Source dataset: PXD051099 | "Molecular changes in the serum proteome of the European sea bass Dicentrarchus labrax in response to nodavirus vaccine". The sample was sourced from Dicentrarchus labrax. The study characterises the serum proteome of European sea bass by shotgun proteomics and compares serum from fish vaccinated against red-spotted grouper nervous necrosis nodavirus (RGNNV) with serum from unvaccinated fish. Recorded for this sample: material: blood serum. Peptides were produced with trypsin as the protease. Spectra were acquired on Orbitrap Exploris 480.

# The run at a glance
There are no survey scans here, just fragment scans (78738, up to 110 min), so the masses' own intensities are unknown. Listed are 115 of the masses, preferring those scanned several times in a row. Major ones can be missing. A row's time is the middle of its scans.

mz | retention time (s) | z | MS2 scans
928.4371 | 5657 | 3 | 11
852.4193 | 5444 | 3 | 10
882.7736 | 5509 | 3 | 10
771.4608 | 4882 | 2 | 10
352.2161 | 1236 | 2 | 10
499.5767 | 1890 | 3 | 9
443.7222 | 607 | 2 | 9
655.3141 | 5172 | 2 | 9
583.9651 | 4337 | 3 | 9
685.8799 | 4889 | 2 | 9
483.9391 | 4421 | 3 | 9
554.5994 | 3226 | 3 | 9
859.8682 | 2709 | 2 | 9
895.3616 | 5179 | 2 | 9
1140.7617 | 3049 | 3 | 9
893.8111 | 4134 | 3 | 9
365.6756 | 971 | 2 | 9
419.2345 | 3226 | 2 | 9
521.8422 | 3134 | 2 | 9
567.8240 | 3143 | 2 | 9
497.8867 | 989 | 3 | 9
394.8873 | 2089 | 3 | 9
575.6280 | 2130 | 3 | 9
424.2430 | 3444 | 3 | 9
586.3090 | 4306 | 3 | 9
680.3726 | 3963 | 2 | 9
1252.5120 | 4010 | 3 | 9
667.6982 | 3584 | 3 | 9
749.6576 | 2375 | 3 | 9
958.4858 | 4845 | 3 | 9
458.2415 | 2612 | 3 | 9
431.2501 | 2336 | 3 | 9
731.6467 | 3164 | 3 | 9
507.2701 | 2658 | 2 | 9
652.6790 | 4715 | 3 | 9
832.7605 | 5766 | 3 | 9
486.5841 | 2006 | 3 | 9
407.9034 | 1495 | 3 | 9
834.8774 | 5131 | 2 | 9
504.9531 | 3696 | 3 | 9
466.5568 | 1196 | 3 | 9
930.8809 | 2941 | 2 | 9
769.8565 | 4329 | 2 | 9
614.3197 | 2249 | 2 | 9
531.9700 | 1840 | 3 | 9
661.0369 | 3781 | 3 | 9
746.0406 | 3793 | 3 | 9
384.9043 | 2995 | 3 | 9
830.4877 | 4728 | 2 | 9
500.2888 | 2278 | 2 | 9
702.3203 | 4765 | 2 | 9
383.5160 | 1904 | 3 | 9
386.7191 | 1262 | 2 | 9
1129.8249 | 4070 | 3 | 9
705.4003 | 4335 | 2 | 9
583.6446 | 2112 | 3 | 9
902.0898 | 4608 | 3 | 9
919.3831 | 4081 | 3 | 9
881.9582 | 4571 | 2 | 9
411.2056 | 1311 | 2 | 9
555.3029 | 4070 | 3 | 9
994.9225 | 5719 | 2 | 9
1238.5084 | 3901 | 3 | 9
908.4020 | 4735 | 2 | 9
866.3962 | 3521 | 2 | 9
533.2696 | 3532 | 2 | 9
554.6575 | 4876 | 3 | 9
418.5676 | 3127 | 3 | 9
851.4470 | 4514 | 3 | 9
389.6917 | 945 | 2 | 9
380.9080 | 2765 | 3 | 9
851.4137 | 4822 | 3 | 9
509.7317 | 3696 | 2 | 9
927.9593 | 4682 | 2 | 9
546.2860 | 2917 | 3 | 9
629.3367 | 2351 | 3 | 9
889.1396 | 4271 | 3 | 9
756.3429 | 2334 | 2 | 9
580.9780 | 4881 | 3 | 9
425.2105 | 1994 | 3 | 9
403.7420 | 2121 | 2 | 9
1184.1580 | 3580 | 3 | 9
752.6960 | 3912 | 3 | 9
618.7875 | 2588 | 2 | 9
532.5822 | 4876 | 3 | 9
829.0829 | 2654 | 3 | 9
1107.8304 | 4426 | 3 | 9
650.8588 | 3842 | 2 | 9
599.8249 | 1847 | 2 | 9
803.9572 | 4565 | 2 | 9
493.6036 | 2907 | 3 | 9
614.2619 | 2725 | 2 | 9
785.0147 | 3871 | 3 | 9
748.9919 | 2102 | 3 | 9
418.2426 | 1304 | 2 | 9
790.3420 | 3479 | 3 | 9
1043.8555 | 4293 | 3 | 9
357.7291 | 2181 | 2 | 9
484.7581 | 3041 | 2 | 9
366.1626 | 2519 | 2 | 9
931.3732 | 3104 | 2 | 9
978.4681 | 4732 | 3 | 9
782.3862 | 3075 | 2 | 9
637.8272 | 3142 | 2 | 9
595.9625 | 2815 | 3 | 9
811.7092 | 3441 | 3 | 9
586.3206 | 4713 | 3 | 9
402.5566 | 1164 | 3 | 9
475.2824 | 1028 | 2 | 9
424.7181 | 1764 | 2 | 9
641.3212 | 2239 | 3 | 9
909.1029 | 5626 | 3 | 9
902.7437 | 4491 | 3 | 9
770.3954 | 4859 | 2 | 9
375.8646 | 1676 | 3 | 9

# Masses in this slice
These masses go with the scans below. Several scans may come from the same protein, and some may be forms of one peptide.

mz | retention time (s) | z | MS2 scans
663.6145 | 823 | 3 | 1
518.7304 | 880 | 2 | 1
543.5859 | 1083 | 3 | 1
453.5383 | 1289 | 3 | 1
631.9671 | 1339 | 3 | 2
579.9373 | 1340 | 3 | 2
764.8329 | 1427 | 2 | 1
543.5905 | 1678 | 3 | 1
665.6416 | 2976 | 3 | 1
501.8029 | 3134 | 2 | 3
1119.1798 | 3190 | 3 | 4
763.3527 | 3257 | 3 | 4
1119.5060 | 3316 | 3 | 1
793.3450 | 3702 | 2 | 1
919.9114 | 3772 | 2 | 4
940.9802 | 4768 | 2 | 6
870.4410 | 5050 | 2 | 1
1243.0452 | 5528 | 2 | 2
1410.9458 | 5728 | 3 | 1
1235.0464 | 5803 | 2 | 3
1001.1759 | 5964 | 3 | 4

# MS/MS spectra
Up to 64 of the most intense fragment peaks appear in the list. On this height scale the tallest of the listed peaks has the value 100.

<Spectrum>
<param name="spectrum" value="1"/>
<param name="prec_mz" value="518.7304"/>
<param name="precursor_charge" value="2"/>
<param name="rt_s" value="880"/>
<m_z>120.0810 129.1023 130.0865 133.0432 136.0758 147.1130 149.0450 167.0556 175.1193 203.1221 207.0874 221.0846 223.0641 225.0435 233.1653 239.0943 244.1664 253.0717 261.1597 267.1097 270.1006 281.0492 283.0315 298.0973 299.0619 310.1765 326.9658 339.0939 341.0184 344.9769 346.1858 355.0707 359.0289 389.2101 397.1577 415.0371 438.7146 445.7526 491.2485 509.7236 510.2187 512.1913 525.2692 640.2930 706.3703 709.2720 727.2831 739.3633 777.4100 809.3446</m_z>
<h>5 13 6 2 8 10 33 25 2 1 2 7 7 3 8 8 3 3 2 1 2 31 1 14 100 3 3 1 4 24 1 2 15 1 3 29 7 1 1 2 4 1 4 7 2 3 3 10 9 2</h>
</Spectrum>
Peak identities: 147.1130 y1 | 310.1765 y2 | 525.2692 y5 | 640.2930 y6 | 739.3633 y7 | 438.7146 y8++ | 298.0973 b2 | 512.1913 b4 | 727.2831 b7 | 129.1023 y1-H2O | 130.0865 y1-NH3 | 709.2720 b7-H2O | 133.0432 a1 | 270.1006 a2 | 509.7236 p-H2O++ | 510.2187 p-NH3++ | 136.0758 Imm-Y
What it could be: {"C[Carbamidomethyl]HVDGASYK": "99%"}

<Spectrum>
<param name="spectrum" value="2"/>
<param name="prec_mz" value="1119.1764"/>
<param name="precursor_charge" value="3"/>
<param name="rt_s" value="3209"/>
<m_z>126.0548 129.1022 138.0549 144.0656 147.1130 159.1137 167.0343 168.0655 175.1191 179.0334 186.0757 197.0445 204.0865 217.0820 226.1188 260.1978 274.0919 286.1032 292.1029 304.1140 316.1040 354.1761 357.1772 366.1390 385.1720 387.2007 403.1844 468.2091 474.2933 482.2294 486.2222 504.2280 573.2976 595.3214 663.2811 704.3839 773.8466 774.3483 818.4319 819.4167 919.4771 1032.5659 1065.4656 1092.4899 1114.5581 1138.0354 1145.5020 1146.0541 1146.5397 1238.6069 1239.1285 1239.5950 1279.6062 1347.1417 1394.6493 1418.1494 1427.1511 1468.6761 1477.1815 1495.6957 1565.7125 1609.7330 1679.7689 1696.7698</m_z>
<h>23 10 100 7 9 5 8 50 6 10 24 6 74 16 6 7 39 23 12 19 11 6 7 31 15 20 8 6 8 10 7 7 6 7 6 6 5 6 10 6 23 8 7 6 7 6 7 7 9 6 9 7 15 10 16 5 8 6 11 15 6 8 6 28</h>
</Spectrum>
Peak identities: 147.1130 y1 | 260.1978 y2 | 474.2933 y4 | 704.3839 y6 | 818.4319 y7 | 919.4771 y8 | 1032.5659 y9 | 1394.6493 y12 | 1495.6957 y13 | 1609.7330 y14 | 1696.7698 y15 | 1146.0541 y20++ | 1238.6069 y22++ | 1477.1815 y26++ | 217.0820 b2 | 304.1140 b3 | 403.1844 b4 | 504.2280 b5 | 1065.4656 b10 | 773.8466 b14++ | 129.1022 y1-H2O | 1418.1494 y25-NH3++ | 1468.6761 y26-NH3++ | 286.1032 b3-H2O | 385.1720 b4-H2O | 486.2222 b5-H2O | 354.1761 internal PQQ | 595.3214 internal PQQQI | 774.3483 b14++ M+1
What it could be: {"TDSVTC[Carbamidomethyl]SEGKPQQQISNTDC[Carbamidomethyl]SLTNTEDVLK": "99%"}

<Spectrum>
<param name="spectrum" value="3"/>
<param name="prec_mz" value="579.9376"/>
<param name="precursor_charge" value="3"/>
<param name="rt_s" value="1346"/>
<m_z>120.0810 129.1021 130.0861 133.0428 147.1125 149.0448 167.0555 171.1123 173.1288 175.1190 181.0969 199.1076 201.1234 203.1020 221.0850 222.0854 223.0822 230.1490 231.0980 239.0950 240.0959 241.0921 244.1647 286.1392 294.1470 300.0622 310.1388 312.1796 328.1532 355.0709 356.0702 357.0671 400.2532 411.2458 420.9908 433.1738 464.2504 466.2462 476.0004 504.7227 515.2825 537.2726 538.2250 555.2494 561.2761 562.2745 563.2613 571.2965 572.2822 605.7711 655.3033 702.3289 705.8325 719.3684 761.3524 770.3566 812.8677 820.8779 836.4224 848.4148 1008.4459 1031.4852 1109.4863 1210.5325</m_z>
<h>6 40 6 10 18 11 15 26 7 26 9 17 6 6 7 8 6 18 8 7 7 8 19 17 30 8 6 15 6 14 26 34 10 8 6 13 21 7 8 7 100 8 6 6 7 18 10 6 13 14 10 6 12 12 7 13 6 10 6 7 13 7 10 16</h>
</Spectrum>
Peak identities: 175.1190 y1 | 312.1796 y2 | 411.2458 y3 | 719.3684 y6 | 848.4148 y7 | 1008.4459 y8 | 504.7227 y8++ | 1109.4863 y9 | 555.2494 y9++ | 1210.5325 y10 | 605.7711 y10++ | 655.3033 y11++ | 705.8325 y12++ | 770.3566 y13++ | 820.8779 y14++ | 199.1076 b2 | 328.1532 b3 | 761.3524 y13-H2O++ | 181.0969 b2-H2O | 310.1388 b3-H2O | 171.1123 a2 | 133.0428 Imm-C(cam)
What it could be: {"PTETVTTC[Carbamidomethyl]EGNHVHR": "99%"}

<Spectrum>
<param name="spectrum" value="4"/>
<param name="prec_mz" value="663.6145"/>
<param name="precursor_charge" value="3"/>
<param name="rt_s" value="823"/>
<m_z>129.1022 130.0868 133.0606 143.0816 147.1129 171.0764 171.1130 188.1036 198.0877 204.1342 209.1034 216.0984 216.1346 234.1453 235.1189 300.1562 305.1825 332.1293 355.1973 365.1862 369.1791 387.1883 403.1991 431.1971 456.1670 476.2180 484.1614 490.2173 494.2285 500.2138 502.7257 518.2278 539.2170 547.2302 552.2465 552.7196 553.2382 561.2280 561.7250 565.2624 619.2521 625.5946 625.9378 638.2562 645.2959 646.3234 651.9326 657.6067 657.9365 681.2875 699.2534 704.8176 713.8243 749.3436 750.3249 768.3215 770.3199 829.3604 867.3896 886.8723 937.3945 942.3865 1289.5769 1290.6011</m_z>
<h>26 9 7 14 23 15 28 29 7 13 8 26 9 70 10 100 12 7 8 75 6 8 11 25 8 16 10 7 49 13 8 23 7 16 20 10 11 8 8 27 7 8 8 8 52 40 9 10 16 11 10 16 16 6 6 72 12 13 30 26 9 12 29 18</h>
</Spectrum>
Peak identities: 147.1129 y1 | 204.1342 y2 | 305.1825 y3 | 552.2465 y5 | 681.2875 y6 | 768.3215 y7 | 867.3896 y8 | 502.7257 y9++ | 1289.5769 y12 | 645.2959 y12++ | 713.8243 y13++ | 749.3436 y14++ | 829.3604 y15++ | 553.2382 y15+++ | 886.8723 y16++ | 937.3945 y17++ | 216.0984 b2 | 699.2534 b6 | 561.2280 b10++ | 129.1022 y1-H2O | 130.0868 y1-NH3 | 704.8176 y13-H2O++ | 198.0877 b2-H2O | 188.1036 a2 | 657.6067 p-NH3+++ | 484.1614 internal DC[Carbamidomethyl]AH | 561.7250 b10++ M+1 | 657.9365 p-NH3+++ M+1
What it could be: {"NTDC[Carbamidomethyl]AHPTSHVSESC[Carbamidomethyl]TGK selected as M+1": "99%"}

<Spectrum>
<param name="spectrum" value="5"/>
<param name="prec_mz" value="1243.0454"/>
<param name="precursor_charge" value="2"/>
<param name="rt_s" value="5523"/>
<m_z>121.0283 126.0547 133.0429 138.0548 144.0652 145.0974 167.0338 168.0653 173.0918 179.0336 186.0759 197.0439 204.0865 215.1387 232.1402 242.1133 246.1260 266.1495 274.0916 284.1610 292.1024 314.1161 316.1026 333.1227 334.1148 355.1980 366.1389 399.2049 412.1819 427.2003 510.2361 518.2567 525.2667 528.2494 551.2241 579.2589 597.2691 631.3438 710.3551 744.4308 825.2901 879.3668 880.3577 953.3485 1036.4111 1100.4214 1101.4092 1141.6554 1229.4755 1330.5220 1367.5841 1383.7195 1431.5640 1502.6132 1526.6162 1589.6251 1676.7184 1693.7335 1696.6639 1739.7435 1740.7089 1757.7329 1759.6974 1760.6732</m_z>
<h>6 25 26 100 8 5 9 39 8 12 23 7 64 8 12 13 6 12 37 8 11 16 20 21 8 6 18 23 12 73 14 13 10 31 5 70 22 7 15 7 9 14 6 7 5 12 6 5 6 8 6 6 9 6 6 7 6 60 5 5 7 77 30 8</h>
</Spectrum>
Peak identities: 232.1402 y2 | 551.2241 y5 | 825.2901 y7 | 953.3485 y8 | 1100.4214 y9 | 1229.4755 y10 | 1330.5220 y11 | 1431.5640 y12 | 1502.6132 y13 | 1589.6251 y14 | 1757.7329 y16 | 879.3668 y16++ | 314.1161 b3 | 427.2003 b4 | 528.2494 b5 | 1693.7335 y16-CH4SO | 1740.7089 y16-NH3 | 510.2361 b5-H2O | 597.2691 b6-H2O | 710.3551 b7-H2O | 399.2049 a4 | 133.0429 Imm-C(cam)
What it could be: {"C[Pyro-carbamidomethyl]AVITSIPASATTEFQC[Carbamidomethyl]NGM[Oxidation]DGR": "70%"}

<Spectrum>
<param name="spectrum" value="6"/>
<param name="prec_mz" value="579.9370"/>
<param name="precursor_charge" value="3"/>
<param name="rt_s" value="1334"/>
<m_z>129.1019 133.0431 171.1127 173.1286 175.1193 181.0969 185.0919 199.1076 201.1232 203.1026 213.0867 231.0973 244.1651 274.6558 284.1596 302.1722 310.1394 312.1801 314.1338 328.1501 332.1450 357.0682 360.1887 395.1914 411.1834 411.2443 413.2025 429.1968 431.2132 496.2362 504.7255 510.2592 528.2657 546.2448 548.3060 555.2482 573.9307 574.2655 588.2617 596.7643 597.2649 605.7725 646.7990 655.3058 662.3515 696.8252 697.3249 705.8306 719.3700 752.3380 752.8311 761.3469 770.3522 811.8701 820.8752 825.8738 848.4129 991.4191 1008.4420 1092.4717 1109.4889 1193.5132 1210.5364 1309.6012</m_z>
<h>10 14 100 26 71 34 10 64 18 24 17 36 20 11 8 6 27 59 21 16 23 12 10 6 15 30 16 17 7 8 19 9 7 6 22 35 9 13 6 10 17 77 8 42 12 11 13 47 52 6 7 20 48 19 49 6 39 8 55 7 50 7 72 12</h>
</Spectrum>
Same precursor as scan 3 and at about the same time. Shared peaks include scan 3's y9, y9++, y10, y10++, y11++, y12++, y13++ and y14++.
Peak identities: 175.1193 y1 | 312.1801 y2 | 411.2443 y3 | 548.3060 y4 | 274.6558 y4++ | 662.3515 y5 | 719.3700 y6 | 360.1887 y6++ | 848.4129 y7 | 1008.4420 y8 | 504.7255 y8++ | 1109.4889 y9 | 555.2482 y9++ | 1210.5364 y10 | 605.7725 y10++ | 1309.6012 y11 | 655.3058 y11++ | 705.8306 y12++ | 770.3522 y13++ | 820.8752 y14++ | 199.1076 b2 | 328.1501 b3 | 429.1968 b4 | 528.2657 b5 | 991.4191 y8-NH3 | 1092.4717 y9-NH3 | 546.2448 y9-H2O++ | 1193.5132 y10-NH3 | 596.7643 y10-H2O++ | 597.2649 y10-NH3++ | 646.7990 y11-NH3++ | 696.8252 y12-H2O++ | 761.3469 y13-H2O++ | 811.8701 y14-H2O++ | 181.0969 b2-H2O | 310.1394 b3-H2O | 411.1834 b4-H2O | 510.2592 b5-H2O | 171.1127 a2 | 573.9307 p-H2O+++ | 574.2655 p-NH3+++ | 173.1286 internal TV-CO | 185.0919 internal TT-H2O | 201.1232 internal TV | 203.1026 internal TT | 213.0867 internal TE-H2O | 231.0973 internal TE | 284.1596 internal TVT-H2O | 302.1722 internal TVT | 314.1338 internal TET-H2O | 332.1450 internal TET | 431.2132 internal TETV | 133.0431 Imm-C(cam) | 697.3249 y12-H2O++ M+1
What it could be: {"PTETVTTC[Carbamidomethyl]EGNHVHR": "99%"}

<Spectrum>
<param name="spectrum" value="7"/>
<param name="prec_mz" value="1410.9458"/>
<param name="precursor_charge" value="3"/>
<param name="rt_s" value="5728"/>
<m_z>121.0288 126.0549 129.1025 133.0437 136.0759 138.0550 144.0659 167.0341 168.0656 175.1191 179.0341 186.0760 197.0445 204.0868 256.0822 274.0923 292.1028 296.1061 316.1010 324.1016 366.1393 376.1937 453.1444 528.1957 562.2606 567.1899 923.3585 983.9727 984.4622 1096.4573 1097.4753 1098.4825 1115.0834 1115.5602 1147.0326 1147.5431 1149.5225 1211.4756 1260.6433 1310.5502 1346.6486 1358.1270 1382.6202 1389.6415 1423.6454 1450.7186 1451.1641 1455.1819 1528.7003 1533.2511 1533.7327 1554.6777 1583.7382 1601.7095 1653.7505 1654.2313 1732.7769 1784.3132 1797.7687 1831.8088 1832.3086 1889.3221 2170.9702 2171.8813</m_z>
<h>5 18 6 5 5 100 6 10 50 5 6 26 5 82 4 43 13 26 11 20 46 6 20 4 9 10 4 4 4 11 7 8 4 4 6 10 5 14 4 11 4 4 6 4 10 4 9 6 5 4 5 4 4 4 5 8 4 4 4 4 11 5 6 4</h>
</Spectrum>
Peak identities: 175.1191 y1 | 376.1937 y4 | 562.2606 y6 | 1096.4573 y10 | 1211.4756 y11 | 1310.5502 y12 | 1423.6454 y13 | 1554.6777 y14 | 1797.7687 y16 | 1149.5225 y20++ | 1528.7003 y27++ | 1653.7505 y29++ | 1732.7769 y31++ | 1831.8088 y33++ | 324.1016 b2 | 453.1444 b3 | 567.1899 b4 | 923.3585 b8 | 1601.7095 y28-NH3++ | 1451.1641 b25-H2O++ | 133.0437 a1 | 296.1061 a2 | 136.0759 Imm-Y | 1832.3086 y33++ M+1
What it could be: {"C[Carbamidomethyl]YENPTGTSYGVGETWEKPFQGWMIVDC[Carbamidomethyl]TC[Carbamidomethyl]LGEGSGR selected as M+2": "90%"}

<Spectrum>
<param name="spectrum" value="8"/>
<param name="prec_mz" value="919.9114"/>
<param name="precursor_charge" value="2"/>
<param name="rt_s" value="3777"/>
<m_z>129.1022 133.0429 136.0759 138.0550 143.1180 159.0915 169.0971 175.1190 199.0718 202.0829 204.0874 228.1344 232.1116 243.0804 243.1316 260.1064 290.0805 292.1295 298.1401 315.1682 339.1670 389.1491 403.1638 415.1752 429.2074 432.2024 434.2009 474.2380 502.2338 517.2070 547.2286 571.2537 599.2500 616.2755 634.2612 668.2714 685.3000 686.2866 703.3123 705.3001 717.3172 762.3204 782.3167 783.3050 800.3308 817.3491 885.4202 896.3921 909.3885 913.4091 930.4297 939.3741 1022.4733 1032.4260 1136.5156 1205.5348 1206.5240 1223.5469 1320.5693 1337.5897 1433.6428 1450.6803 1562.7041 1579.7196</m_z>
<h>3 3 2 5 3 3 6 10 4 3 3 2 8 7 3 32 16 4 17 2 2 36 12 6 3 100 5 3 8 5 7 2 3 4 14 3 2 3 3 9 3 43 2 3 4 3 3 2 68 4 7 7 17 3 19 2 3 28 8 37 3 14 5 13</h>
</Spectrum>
Peak identities: 175.1190 y1 | 432.2024 y3 | 547.2286 y4 | 634.2612 y5 | 705.3001 y6 | 762.3204 y7 | 909.3885 y8 | 1022.4733 y9 | 1136.5156 y10 | 1223.5469 y11 | 1337.5897 y12 | 1450.6803 y13 | 1579.7196 y14 | 260.1064 b2 | 389.1491 b3 | 502.2338 b4 | 616.2755 b5 | 703.3123 b6 | 817.3491 b7 | 930.4297 b8 | 415.1752 y3-NH3 | 1205.5348 y11-H2O | 1206.5240 y11-NH3 | 1320.5693 y12-NH3 | 1433.6428 y13-NH3 | 1562.7041 y14-NH3 | 599.2500 b5-NH3 | 685.3000 b6-H2O | 686.2866 b6-NH3 | 800.3308 b7-NH3 | 913.4091 b8-NH3 | 232.1116 a2 | 474.2380 a4 | 202.0829 internal NS | 228.1344 internal LN | 243.1316 internal EL | 290.0805 internal C[Carbamidomethyl]E | 315.1682 internal LNS | 403.1638 internal C[Carbamidomethyl]EL | 429.2074 internal LNSN | 517.2070 internal C[Carbamidomethyl]ELN | 133.0429 Imm-C(cam)
What it could be: {"VC[Carbamidomethyl]ELNSNIFGASDPC[Carbamidomethyl]R": "99%"}

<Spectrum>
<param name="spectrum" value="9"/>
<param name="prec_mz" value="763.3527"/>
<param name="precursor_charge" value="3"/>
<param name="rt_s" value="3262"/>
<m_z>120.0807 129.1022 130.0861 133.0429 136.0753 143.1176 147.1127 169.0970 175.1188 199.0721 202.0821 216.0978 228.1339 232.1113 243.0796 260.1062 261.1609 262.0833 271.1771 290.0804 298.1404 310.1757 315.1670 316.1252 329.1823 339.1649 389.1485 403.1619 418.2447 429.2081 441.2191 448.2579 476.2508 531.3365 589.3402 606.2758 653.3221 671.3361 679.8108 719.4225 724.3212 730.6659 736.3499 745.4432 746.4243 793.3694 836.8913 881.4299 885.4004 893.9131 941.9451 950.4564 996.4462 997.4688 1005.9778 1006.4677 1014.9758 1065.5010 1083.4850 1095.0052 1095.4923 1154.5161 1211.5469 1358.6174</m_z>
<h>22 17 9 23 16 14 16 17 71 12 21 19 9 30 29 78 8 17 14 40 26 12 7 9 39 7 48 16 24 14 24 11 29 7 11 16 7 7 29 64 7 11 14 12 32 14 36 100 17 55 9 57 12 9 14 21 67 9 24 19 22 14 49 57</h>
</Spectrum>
Against scan 8, this peptide measures about 449.23 Da heavier. The peaks in common include scan 8's b2 and b3. Shifted by that mass: scan 8's y3 to 881.4299 (y7 here), y4 to 996.4462 (y8 here), y5 to 1083.4850 (y9 here), y6 to 1154.5161 (y10 here), y7 to 1211.5469 (y11 here).
Peak identities: 147.1127 y1 | 310.1757 y2 | 881.4299 y7 | 441.2191 y7++ | 996.4462 y8 | 1083.4850 y9 | 1154.5161 y10 | 1211.5469 y11 | 606.2758 y11++ | 1358.6174 y12 | 679.8108 y12++ | 736.3499 y13++ | 793.3694 y14++ | 836.8913 y15++ | 893.9131 y16++ | 950.4564 y17++ | 1014.9758 y18++ | 260.1062 b2 | 389.1485 b3 | 129.1022 y1-H2O | 130.0861 y1-NH3 | 885.4004 y16-NH3++ | 941.9451 y17-NH3++ | 1005.9778 y18-H2O++ | 1006.4677 y18-NH3++ | 232.1113 a2 | 202.0821 internal NS | 216.0978 internal GAS | 228.1339 internal LN | 261.1609 internal IF | 262.0833 internal C[Carbamidomethyl]E-CO | 290.0804 internal C[Carbamidomethyl]E | 315.1670 internal LNS | 316.1252 internal NSN | 403.1619 internal C[Carbamidomethyl]EL | 429.2081 internal LNSN | 120.0807 Imm-F | 133.0429 Imm-C(cam) | 136.0753 Imm-Y
What it could be: {"VC[Carbamidomethyl]ELNSNIFGASDPC[Carbamidomethyl]RGTYK": "99%"}

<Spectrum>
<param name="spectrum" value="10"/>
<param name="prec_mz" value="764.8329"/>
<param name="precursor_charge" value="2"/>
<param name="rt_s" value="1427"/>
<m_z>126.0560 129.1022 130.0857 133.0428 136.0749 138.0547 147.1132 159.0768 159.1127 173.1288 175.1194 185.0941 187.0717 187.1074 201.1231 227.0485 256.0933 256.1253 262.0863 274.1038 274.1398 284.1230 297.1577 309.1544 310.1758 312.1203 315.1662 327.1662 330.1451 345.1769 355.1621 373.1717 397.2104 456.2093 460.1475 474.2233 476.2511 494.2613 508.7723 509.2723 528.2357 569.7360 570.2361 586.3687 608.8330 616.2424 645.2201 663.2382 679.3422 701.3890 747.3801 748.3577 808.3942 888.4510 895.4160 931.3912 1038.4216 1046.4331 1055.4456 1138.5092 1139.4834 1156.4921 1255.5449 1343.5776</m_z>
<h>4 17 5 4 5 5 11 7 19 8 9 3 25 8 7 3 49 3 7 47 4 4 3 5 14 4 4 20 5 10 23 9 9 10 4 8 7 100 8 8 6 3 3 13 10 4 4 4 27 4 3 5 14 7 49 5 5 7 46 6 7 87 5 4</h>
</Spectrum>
Peak identities: 147.1132 y1 | 310.1758 y2 | 397.2104 y3 | 494.2613 y4 | 679.3422 y6 | 808.3942 y7 | 895.4160 y8 | 1055.4456 y9 | 528.2357 y9++ | 1156.4921 y10 | 187.0717 b2 | 274.1038 b3 | 373.1717 b4 | 474.2233 b5 | 129.1022 y1-H2O | 130.0857 y1-NH3 | 476.2511 y4-H2O | 1038.4216 y9-NH3 | 1139.4834 y10-NH3 | 570.2361 y10-NH3++ | 256.0933 b3-H2O | 355.1621 b4-H2O | 456.2093 b5-H2O | 616.2424 b6-H2O | 159.0768 a2 | 345.1769 a4 | 159.1127 internal SV-CO | 173.1288 internal VT-CO | 185.0941 internal PS | 187.1074 internal SV | 201.1231 internal VT | 262.0863 internal TC[Carbamidomethyl] | 133.0428 Imm-C(cam) | 136.0749 Imm-Y
What it could be: {"ADSVTC[Carbamidomethyl]SEGQPSYK": "99%"}

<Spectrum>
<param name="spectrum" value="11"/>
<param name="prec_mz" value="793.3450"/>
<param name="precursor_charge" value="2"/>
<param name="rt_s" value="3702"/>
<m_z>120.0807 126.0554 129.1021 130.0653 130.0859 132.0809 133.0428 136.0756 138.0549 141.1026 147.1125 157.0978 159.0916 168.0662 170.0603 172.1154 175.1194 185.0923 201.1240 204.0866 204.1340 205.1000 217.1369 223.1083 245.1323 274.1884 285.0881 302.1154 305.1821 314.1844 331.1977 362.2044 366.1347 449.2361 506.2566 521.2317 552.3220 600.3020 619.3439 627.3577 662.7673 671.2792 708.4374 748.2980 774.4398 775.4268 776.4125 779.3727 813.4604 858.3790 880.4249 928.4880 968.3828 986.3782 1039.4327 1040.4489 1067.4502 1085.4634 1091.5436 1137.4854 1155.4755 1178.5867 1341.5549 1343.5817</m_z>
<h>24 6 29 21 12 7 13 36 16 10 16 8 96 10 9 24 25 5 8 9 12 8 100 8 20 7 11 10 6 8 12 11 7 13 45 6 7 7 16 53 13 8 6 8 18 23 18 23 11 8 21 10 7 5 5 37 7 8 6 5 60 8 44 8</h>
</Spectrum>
Peak identities: 147.1125 y1 | 204.1340 y2 | 305.1821 y3 | 362.2044 y4 | 449.2361 y5 | 506.2566 y6 | 619.3439 y7 | 779.3727 y8 | 880.4249 y9 | 1040.4489 y10 | 1155.4755 y11 | 1341.5549 y12 | 671.2792 y12++ | 245.1323 b2 | 129.1021 y1-H2O | 130.0859 y1-NH3 | 662.7673 y12-NH3++ | 217.1369 a2 | 302.1154 internal WD | 133.0428 Imm-C(cam) | 159.0916 Imm-W
What it could be: {"MIWDC[Carbamidomethyl]TC[Carbamidomethyl]IGSGTGK": "99%"}

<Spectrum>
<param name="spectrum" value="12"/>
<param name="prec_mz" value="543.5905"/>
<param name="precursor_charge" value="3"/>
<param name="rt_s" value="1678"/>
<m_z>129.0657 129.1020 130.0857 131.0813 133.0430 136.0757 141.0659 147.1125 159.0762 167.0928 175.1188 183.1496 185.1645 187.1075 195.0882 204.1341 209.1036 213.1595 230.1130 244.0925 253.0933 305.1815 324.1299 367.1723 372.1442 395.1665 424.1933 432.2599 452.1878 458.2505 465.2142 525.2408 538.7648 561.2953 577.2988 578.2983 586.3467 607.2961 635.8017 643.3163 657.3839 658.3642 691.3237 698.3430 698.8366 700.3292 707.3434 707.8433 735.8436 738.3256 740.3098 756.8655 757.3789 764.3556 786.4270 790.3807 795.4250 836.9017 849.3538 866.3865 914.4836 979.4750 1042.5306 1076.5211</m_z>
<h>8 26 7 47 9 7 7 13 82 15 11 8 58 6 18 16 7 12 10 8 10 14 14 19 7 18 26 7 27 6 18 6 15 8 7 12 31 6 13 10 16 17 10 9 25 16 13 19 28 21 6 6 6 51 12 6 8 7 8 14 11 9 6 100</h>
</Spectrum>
Peak identities: 147.1125 y1 | 204.1341 y2 | 305.1815 y3 | 465.2142 y4 | 578.2983 y5 | 738.3256 y6 | 866.3865 y7 | 979.4750 y8 | 1076.5211 y9 | 538.7648 y9++ | 607.2961 y10++ | 635.8017 y11++ | 700.3292 y12++ | 735.8436 y13++ | 764.3556 y14++ | 159.0762 b2 | 230.1130 b3 | 129.1020 y1-H2O | 130.0857 y1-NH3 | 187.1075 y2-NH3 | 849.3538 y7-NH3 | 691.3237 y12-H2O++ | 141.0659 b2-H2O | 131.0813 a2 | 129.0657 internal GA | 167.0928 internal GH-CO | 195.0882 internal GH | 324.1299 internal EGH | 395.1665 internal AEGH | 133.0430 Imm-C(cam)
What it could be: {"TGAEGHPLQC[Carbamidomethyl]LC[Carbamidomethyl]TGK": "99%"}

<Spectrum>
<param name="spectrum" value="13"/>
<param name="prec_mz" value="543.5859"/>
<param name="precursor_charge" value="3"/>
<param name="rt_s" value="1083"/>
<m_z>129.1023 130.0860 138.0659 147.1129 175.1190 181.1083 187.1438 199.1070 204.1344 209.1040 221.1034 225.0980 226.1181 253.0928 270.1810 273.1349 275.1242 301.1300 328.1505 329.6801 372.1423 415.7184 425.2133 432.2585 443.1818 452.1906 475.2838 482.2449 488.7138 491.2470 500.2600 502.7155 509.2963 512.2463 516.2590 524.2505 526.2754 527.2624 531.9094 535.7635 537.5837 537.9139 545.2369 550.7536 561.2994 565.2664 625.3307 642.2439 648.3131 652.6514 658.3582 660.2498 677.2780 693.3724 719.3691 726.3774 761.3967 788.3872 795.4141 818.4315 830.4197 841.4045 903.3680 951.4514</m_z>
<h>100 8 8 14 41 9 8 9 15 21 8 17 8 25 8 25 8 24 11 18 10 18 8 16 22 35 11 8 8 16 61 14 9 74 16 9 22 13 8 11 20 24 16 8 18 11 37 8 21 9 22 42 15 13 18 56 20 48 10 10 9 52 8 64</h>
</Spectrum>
Peak identities: 175.1190 y1 | 425.2133 y3 | 512.2463 y4 | 625.3307 y5 | 726.3774 y6 | 841.4045 y7 | 660.2498 b5 | 903.3680 b7 | 452.1906 b7++ | 502.7155 b8++ | 642.2439 b5-H2O | 443.1818 b7-H2O++ | 537.5837 p-H2O+++ | 537.9139 p-NH3+++
What it could be: {"NRC[Carbamidomethyl]NDKDTLSSYR": "99%"}

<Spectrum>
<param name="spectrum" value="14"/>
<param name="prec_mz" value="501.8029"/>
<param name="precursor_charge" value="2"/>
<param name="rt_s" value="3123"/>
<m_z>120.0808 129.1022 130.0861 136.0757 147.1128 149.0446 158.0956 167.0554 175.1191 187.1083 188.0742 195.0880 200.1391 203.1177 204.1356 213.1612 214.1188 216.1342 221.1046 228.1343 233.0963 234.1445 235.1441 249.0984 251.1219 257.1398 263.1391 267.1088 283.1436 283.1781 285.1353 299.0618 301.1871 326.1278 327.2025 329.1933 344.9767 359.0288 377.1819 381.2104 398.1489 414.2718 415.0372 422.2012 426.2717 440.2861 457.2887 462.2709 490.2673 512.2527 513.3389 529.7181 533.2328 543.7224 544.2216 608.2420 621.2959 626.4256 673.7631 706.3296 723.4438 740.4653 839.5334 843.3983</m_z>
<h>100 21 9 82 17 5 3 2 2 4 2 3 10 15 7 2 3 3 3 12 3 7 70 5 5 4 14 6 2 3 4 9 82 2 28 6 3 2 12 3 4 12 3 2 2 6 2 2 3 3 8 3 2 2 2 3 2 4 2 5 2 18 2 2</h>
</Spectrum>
Peak identities: 147.1128 y1 | 204.1356 y2 | 301.1871 y3 | 414.2718 y4 | 513.3389 y5 | 626.4256 y6 | 740.4653 y7 | 839.5334 y8 | 263.1391 b2 | 377.1819 b3 | 490.2673 b4 | 129.1022 y1-H2O | 130.0861 y1-NH3 | 187.1083 y2-NH3 | 283.1781 y3-H2O | 723.4438 y7-NH3 | 235.1441 a2 | 462.2709 a4 | 200.1391 internal NI-CO | 213.1612 internal IV | 214.1188 internal VN | 228.1343 internal NI | 327.2025 internal VNI | 426.2717 internal VNIV | 440.2861 internal NIVI | 136.0757 Imm-Y
What it could be: {"YVNIVIPGK": "99%"}

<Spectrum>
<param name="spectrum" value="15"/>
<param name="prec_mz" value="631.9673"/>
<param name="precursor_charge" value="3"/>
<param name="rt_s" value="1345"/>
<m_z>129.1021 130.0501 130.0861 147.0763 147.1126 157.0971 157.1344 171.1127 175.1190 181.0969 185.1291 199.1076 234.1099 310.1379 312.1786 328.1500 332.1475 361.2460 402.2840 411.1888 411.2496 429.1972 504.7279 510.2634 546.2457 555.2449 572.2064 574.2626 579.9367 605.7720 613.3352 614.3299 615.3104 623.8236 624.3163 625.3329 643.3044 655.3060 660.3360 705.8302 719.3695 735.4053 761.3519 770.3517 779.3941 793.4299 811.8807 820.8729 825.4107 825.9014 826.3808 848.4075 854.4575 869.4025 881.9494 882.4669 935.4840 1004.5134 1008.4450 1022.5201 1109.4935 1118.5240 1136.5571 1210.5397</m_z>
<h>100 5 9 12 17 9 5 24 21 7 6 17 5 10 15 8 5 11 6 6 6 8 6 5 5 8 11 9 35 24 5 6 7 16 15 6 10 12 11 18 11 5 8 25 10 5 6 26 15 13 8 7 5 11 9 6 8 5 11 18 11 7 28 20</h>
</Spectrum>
Relative to scan 3, this peptide measures about 156.09 Da heavier. Recurring here: scan 3's y9, y9++, y10, y10++, y11++, y12++, y13++ and y14++.
Peak identities: 175.1190 y1 | 312.1786 y2 | 411.2496 y3 | 719.3695 y6 | 848.4075 y7 | 1008.4450 y8 | 504.7279 y8++ | 1109.4935 y9 | 555.2449 y9++ | 1210.5397 y10 | 605.7720 y10++ | 655.3060 y11++ | 705.8302 y12++ | 770.3517 y13++ | 820.8729 y14++ | 869.4025 y15++ | 579.9367 y15+++ | 157.0971 b2 | 546.2457 y9-H2O++ | 761.3519 y13-H2O++ | 129.1021 a2 | 171.1127 internal PT-CO | 181.0969 internal PT-H2O | 199.1076 internal PT | 310.1379 internal PTE-H2O | 328.1500 internal PTE | 332.1475 internal TET | 429.1972 internal PTET
What it could be: {"GVPTETVTTC[Carbamidomethyl]EGNHVHR": "99%"}

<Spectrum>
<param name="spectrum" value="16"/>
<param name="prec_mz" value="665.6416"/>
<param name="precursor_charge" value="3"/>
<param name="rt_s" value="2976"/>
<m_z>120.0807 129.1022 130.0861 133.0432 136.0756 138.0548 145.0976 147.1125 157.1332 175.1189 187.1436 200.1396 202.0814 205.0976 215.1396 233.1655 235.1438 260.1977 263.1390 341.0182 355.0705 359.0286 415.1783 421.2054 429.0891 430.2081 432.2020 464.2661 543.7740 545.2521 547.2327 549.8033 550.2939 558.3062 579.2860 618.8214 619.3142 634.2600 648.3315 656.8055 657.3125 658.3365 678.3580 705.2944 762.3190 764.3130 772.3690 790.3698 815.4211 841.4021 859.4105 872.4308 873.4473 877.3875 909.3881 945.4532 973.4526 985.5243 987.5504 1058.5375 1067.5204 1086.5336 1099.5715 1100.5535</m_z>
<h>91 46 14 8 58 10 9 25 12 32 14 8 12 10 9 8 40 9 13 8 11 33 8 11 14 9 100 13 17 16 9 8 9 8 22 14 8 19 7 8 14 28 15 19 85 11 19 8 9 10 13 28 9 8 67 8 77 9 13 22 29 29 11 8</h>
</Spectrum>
Compared with scan 8, this peptide measures about 156.09 Da heavier. Shared peaks include that scan's y1, y3, y4, y5, y6, y7 and y8. Shifted by that mass: scan 8's b3 to 545.2521 (b4 here), b4 to 658.3365 (b5 here), b5 to 772.3690 (b6 here), b6 to 859.4105 (b7 here), b7 to 973.4526 (b8 here).
Peak identities: 175.1189 y1 | 432.2020 y3 | 547.2327 y4 | 634.2600 y5 | 705.2944 y6 | 762.3190 y7 | 909.3881 y8 | 790.3698 y14++ | 545.2521 b4 | 658.3365 b5 | 772.3690 b6 | 859.4105 b7 | 430.2081 b7++ | 973.4526 b8 | 1086.5336 b9 | 543.7740 b9++ | 415.1783 y3-NH3 | 120.0807 b2-NH3++ | 841.4021 b7-H2O | 421.2054 b7-H2O++ | 945.4532 a8 | 1058.5375 a9 | 202.0814 internal NS | 205.0976 internal FG | 133.0432 Imm-C(cam)
What it could be: {"RVC[Carbamidomethyl]ELNSNIFGASDPC[Carbamidomethyl]R": "99%"}

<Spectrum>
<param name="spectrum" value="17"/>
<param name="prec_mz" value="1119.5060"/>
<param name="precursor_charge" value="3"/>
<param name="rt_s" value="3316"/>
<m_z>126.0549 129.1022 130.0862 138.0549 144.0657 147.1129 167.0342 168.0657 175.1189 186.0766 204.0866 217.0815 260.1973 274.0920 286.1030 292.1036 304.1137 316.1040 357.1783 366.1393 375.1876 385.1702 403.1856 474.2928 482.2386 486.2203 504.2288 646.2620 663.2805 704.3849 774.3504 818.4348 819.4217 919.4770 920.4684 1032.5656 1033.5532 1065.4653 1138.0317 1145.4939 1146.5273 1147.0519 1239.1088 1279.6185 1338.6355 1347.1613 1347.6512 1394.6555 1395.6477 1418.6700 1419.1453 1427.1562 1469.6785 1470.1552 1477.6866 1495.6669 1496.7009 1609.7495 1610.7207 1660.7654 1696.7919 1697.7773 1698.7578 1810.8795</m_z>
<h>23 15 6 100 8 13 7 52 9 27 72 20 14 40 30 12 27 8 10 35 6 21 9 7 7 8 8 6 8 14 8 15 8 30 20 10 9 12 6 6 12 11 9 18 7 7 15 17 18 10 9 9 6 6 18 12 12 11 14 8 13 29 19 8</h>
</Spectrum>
Peak identities: 147.1129 y1 | 260.1973 y2 | 474.2928 y4 | 704.3849 y6 | 818.4348 y7 | 919.4770 y8 | 1032.5656 y9 | 1279.6185 y11 | 1394.6555 y12 | 1495.6669 y13 | 1609.7495 y14 | 1696.7919 y15 | 1146.5273 y20++ | 1239.1088 y22++ | 1347.1613 y24++ | 1427.1562 y25++ | 1477.6866 y26++ | 217.0815 b2 | 304.1137 b3 | 403.1856 b4 | 504.2288 b5 | 1065.4653 b10 | 774.3504 b14++ | 1660.7654 b15 | 129.1022 y1-H2O | 130.0862 y1-NH3 | 1138.0317 y20-NH3++ | 1338.6355 y24-NH3++ | 1418.6700 y25-NH3++ | 286.1030 b3-H2O | 385.1702 b4-H2O | 486.2203 b5-H2O | 646.2620 b6-H2O | 1145.4939 b11-NH3 | 375.1876 a4 | 1347.6512 y24++ M+1 | 1395.6477 y12 M+1
What it could be: {"TDSVTC[Carbamidomethyl]SEGKPQQ[Deamidated]QISNTDC[Carbamidomethyl]SLTNTEDVLK": "35%", "TDSVTC[Carbamidomethyl]SEGKPQQQ[Deamidated]ISNTDC[Carbamidomethyl]SLTNTEDVLK": "30%", "TDSVTC[Carbamidomethyl]SEGKPQ[Deamidated]QQISNTDC[Carbamidomethyl]SLTNTEDVLK": "30%"}

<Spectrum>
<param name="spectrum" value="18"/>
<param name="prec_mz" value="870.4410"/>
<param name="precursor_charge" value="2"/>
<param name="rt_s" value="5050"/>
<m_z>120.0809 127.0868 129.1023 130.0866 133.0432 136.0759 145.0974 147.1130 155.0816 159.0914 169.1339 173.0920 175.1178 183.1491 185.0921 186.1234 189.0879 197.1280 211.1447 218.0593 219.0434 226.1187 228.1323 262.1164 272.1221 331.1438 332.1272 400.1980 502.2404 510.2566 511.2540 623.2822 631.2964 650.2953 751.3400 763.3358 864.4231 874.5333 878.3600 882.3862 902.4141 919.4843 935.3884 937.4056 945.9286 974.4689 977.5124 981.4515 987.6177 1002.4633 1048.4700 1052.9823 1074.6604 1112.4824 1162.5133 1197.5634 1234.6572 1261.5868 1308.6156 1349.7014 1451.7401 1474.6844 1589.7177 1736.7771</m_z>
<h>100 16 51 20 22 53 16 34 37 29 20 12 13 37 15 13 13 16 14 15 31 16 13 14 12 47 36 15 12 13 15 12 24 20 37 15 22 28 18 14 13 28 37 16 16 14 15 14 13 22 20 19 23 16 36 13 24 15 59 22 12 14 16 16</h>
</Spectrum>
Peak identities: 147.1130 y1 | 874.5333 y8 | 987.6177 y9 | 1074.6604 y10 | 1234.6572 y11 | 1349.7014 y12 | 189.0879 b2 | 129.1023 y1-H2O | 130.0866 y1-NH3 | 272.1221 b3-H2O | 133.0432 Imm-C(cam)
What it could be: {"TSTTDC[Carbamidomethyl]SLTDTLALLK": "90%"}

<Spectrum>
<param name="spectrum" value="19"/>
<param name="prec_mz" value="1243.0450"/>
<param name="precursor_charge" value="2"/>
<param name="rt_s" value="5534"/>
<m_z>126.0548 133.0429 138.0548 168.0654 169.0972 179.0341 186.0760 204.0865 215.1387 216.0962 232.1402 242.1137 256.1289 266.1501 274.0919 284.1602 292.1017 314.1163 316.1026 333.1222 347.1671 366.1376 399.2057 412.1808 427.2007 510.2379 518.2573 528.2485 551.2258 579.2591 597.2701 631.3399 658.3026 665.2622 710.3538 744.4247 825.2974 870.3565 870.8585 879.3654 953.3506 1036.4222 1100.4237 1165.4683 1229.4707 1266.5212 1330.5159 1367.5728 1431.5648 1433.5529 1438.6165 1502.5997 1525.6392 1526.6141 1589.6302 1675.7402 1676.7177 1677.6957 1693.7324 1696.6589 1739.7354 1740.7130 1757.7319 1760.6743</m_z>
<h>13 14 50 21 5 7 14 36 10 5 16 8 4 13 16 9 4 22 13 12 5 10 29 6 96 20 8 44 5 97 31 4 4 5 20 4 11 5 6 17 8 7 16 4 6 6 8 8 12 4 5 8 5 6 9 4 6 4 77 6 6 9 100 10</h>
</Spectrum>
Peak identities: 232.1402 y2 | 347.1671 y3 | 551.2258 y5 | 665.2622 y6 | 825.2974 y7 | 953.3506 y8 | 1100.4237 y9 | 1229.4707 y10 | 1330.5159 y11 | 1431.5648 y12 | 1502.5997 y13 | 1589.6302 y14 | 1757.7319 y16 | 879.3654 y16++ | 314.1163 b3 | 427.2007 b4 | 528.2485 b5 | 1036.4222 y9-CH4SO | 1165.4683 y10-CH4SO | 1266.5212 y11-CH4SO | 1367.5728 y12-CH4SO | 1525.6392 y14-CH4SO | 1693.7324 y16-CH4SO | 870.3565 y16-H2O++ | 870.8585 y16-NH3++ | 510.2379 b5-H2O | 597.2701 b6-H2O | 710.3538 b7-H2O | 399.2057 a4 | 169.0972 internal PA | 215.1387 internal IT | 256.1289 internal PAS | 133.0429 Imm-C(cam)
What it could be: {"C[Pyro-carbamidomethyl]AVITSIPASATTEFQC[Carbamidomethyl]NGM[Oxidation]DGR": "70%"}

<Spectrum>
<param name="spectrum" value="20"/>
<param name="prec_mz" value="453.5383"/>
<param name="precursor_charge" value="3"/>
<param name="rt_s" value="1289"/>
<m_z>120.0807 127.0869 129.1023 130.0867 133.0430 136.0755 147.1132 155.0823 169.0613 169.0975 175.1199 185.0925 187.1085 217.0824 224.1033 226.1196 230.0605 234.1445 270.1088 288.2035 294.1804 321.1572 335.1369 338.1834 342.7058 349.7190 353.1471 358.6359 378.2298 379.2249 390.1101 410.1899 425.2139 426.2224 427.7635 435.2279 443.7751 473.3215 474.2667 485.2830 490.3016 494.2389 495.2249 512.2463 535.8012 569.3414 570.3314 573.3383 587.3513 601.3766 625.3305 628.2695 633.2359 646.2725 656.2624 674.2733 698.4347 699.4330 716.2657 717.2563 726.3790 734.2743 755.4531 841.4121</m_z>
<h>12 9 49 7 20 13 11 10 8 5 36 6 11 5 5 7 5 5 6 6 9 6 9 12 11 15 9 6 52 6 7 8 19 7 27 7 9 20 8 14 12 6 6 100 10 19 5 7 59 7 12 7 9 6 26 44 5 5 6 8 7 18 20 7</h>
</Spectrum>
Against scan 13, the neutral mass is about 270.14 Da lighter. The peaks in common include scan 13's y1, y3, y4, y5, y6 and y7. Shifted by that mass: scan 13's b5 to 390.1101 (b3 here), b7 to 633.2359 (b5 here).
Peak identities: 175.1199 y1 | 338.1834 y2 | 425.2139 y3 | 512.2463 y4 | 625.3305 y5 | 726.3790 y6 | 841.4121 y7 | 390.1101 b3 | 633.2359 b5 | 734.2743 b6 | 321.1572 y2-NH3 | 494.2389 y4-H2O | 495.2249 y4-NH3 | 716.2657 b6-H2O | 717.2563 b6-NH3 | 358.6359 b6-H2O++ | 133.0430 a1 | 136.0755 Imm-Y
What it could be: {"C[Carbamidomethyl]NDKDTLSSYR": "99%"}
Further peaks fit a co-eluting peptide: EGTTDVGPQGKLR, charge 3, m/z 453.24; its peaks: 288.2035 y2 | 473.3215 y4 | 601.3766 y5 | 698.4347 y6 | 755.4531 y7

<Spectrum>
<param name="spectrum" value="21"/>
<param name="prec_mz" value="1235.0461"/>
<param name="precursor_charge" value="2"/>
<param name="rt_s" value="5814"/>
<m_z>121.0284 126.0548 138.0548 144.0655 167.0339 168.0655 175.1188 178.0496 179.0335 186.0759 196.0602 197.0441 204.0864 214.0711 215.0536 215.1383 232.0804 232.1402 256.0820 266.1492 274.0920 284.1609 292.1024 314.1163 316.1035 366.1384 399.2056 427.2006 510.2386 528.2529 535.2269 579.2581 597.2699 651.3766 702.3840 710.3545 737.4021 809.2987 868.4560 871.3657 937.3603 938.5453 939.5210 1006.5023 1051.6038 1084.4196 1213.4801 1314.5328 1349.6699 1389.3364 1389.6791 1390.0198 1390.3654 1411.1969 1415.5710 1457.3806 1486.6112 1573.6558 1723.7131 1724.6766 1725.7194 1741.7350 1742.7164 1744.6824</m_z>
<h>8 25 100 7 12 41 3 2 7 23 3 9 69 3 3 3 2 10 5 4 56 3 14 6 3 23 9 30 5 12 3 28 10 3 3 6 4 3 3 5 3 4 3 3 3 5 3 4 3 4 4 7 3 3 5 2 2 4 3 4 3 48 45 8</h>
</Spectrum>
Peak identities: 175.1188 y1 | 232.1402 y2 | 535.2269 y5 | 809.2987 y7 | 937.3603 y8 | 1084.4196 y9 | 1213.4801 y10 | 1314.5328 y11 | 1415.5710 y12 | 1486.6112 y13 | 1573.6558 y14 | 1741.7350 y16 | 871.3657 y16++ | 314.1163 b3 | 427.2006 b4 | 528.2529 b5 | 1723.7131 y16-H2O | 1724.6766 y16-NH3 | 510.2386 b5-H2O | 597.2699 b6-H2O | 710.3545 b7-H2O | 399.2056 a4
What it could be: {"C[Pyro-carbamidomethyl]AVITSIPASATTEFQC[Carbamidomethyl]NGMDGR": "75%"}

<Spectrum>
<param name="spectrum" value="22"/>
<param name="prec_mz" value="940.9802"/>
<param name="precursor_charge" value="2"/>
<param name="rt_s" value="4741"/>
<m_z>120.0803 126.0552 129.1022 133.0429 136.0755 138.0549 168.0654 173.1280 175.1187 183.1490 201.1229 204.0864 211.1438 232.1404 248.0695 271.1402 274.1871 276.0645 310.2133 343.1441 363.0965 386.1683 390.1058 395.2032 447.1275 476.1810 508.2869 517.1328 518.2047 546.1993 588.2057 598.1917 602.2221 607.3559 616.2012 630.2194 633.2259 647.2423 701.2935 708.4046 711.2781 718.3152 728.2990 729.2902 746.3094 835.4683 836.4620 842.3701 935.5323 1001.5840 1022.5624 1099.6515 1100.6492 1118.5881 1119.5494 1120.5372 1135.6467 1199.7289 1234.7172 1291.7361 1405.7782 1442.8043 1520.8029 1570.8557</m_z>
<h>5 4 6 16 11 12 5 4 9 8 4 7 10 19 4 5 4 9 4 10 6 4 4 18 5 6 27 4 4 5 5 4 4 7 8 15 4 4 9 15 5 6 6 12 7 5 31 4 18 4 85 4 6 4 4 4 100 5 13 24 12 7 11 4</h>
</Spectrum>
Peak identities: 175.1187 y1 | 232.1404 y2 | 395.2032 y3 | 508.2869 y4 | 607.3559 y5 | 708.4046 y6 | 836.4620 y7 | 935.5323 y8 | 1022.5624 y9 | 1135.6467 y10 | 1234.7172 y11 | 1291.7361 y12 | 1405.7782 y13 | 1520.8029 y14 | 201.1229 b2 | 476.1810 b4 | 647.2423 b6 | 746.3094 b7 | 343.1441 b3-H2O | 630.2194 b6-NH3 | 728.2990 b7-H2O | 729.2902 b7-NH3 | 842.3701 b8-NH3 | 173.1280 a2 | 718.3152 a7 | 248.0695 internal SC[Carbamidomethyl] | 271.1402 internal NGV | 276.0645 internal C[Carbamidomethyl]D | 363.0965 internal SC[Carbamidomethyl]D | 386.1683 internal DNGV | 390.1058 internal C[Carbamidomethyl]DN | 447.1275 internal C[Carbamidomethyl]DNG | 133.0429 Imm-C(cam) | 136.0755 Imm-Y
What it could be: {"LSC[Carbamidomethyl]DNGVISVQTVLYGR": "99%"}

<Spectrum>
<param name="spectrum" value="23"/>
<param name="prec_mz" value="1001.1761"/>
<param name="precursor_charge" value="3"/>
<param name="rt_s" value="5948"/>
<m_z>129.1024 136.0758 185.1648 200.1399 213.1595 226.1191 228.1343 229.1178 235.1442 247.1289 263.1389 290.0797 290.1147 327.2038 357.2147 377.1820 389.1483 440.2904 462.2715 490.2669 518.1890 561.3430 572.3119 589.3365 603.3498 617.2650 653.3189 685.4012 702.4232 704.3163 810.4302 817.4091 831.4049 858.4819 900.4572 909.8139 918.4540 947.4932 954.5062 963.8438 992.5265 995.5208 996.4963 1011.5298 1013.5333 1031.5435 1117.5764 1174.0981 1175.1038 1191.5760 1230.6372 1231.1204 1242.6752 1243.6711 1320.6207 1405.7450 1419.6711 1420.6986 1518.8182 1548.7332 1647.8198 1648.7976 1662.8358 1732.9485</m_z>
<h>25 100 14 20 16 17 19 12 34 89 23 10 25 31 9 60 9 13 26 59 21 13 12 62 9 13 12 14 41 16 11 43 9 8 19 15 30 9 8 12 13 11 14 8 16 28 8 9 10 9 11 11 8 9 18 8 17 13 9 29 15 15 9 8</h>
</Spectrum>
Relative to scan 14, this peptide measures about 1998.92 Da heavier. The peaks in common include scan 14's b2, b3 and b4.
Peak identities: 247.1289 y2 | 653.3189 y6 | 263.1389 b2 | 377.1820 b3 | 490.2669 b4 | 589.3365 b5 | 702.4232 b6 | 1242.6752 b11 | 1405.7450 b12 | 1518.8182 b13 | 810.4302 b14++ | 1732.9485 b15 | 1011.5298 b17++ | 1175.1038 b20++ | 229.1178 y2-H2O | 572.3119 b5-NH3 | 685.4012 b6-NH3 | 858.4819 b15-NH3++ | 235.1442 a2 | 462.2715 a4 | 561.3430 a5 | 185.1648 internal IV-CO | 200.1399 internal NI-CO | 213.1595 internal IV | 228.1343 internal NI | 290.0797 internal C[Carbamidomethyl]E | 327.2038 internal VNI | 357.2147 internal GSVL | 389.1483 internal C[Carbamidomethyl]EV | 440.2904 internal NIVI | 518.1890 internal C[Carbamidomethyl]EVE | 136.0758 Imm-Y | 1243.6711 b11 M+1
What it could be: {"YVNIVIPGKEEYLTLC[Carbamidomethyl]EVEVYGSVLD": "99%"}

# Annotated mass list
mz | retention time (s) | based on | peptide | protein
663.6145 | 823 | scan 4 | NTDC[Carbamidomethyl]AHPTSHVSESC[Carbamidomethyl]TGK selected as M+1 | a variant or close relative of Uncharacterized protein (A0A8P4KDQ9)
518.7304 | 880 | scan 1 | C[Carbamidomethyl]HVDGASYK | Uncharacterized protein (A0A8P4KDQ9)
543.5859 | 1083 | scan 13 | NRC[Carbamidomethyl]NDKDTLSSYR | Uncharacterized protein (A0A8P4KDQ9)
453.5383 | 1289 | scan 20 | C[Carbamidomethyl]NDKDTLSSYR | Uncharacterized protein (A0A8P4KDQ9)
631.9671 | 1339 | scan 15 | GVPTETVTTC[Carbamidomethyl]EGNHVHR | Uncharacterized protein (A0A8P4KDQ9)
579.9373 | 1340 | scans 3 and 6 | PTETVTTC[Carbamidomethyl]EGNHVHR | Uncharacterized protein (A0A8P4KDQ9)
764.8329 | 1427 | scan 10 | ADSVTC[Carbamidomethyl]SEGQPSYK | a variant or close relative of Uncharacterized protein (A0A8P4KDQ9)
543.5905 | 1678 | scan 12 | TGAEGHPLQC[Carbamidomethyl]LC[Carbamidomethyl]TGK | Uncharacterized protein (A0A8P4KDQ9)
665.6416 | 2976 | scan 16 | RVC[Carbamidomethyl]ELNSNIFGASDPC[Carbamidomethyl]R | Uncharacterized protein (A0A8P4KDQ9)
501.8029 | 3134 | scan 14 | YVNIVIPGK | Fucose binding lectin (B5AXH0)
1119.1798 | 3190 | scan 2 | TDSVTC[Carbamidomethyl]SEGKPQQQISNTDC[Carbamidomethyl]SLTNTEDVLK | Uncharacterized protein (A0A8P4KDQ9)
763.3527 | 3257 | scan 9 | VC[Carbamidomethyl]ELNSNIFGASDPC[Carbamidomethyl]RGTYK | Uncharacterized protein (A0A8P4KDQ9)
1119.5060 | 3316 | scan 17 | TDSVTC[Carbamidomethyl]SEGKPQQ[Deamidated]QISNTDC[Carbamidomethyl]SLTNTEDVLK (site uncertain) | Uncharacterized protein (A0A8P4KDQ9)
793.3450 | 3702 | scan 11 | MIWDC[Carbamidomethyl]TC[Carbamidomethyl]IGSGTGK | Uncharacterized protein (A0A8P4KDQ9)
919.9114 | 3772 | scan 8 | VC[Carbamidomethyl]ELNSNIFGASDPC[Carbamidomethyl]R | Uncharacterized protein (A0A8P4KDQ9)
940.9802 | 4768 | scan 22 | LSC[Carbamidomethyl]DNGVISVQTVLYGR | Uncharacterized protein (A0A8P4KDQ9)
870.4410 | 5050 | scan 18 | TSTTDC[Carbamidomethyl]SLTDTLALLK | a variant or close relative of Uncharacterized protein (A0A8P4KDQ9)
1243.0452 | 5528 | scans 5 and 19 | C[Pyro-carbamidomethyl]AVITSIPASATTEFQC[Carbamidomethyl]NGM[Oxidation]DGR (uncertain) | Fucose binding lectin (B5AXH0), if the peptide is right
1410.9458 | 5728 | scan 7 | C[Carbamidomethyl]YENPTGTSYGVGETWEKPFQGWMIVDC[Carbamidomethyl]TC[Carbamidomethyl]LGEGSGR selected as M+2 | Uncharacterized protein (A0A8P4KDQ9)
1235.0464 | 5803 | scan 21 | C[Pyro-carbamidomethyl]AVITSIPASATTEFQC[Carbamidomethyl]NGMDGR (uncertain) | Fucose binding lectin (B5AXH0), if the peptide is right
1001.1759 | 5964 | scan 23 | YVNIVIPGKEEYLTLC[Carbamidomethyl]EVEVYGSVLD | Fucose binding lectin (B5AXH0)

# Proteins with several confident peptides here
- Scans 1, 2, 3, 4, 6, 7, 8, 9, 10, 11, 12, 13, 15, 16, 17, 18, 20 and 22: 16 peptides of Uncharacterized protein (A0A8P4KDQ9) or of its close relatives.
- Scans 14 and 23: 2 peptides of Fucose binding lectin (B5AXH0). These scans cover residues 286-311 of its 311 residues. Scans 5, 19 and 21 may belong here too.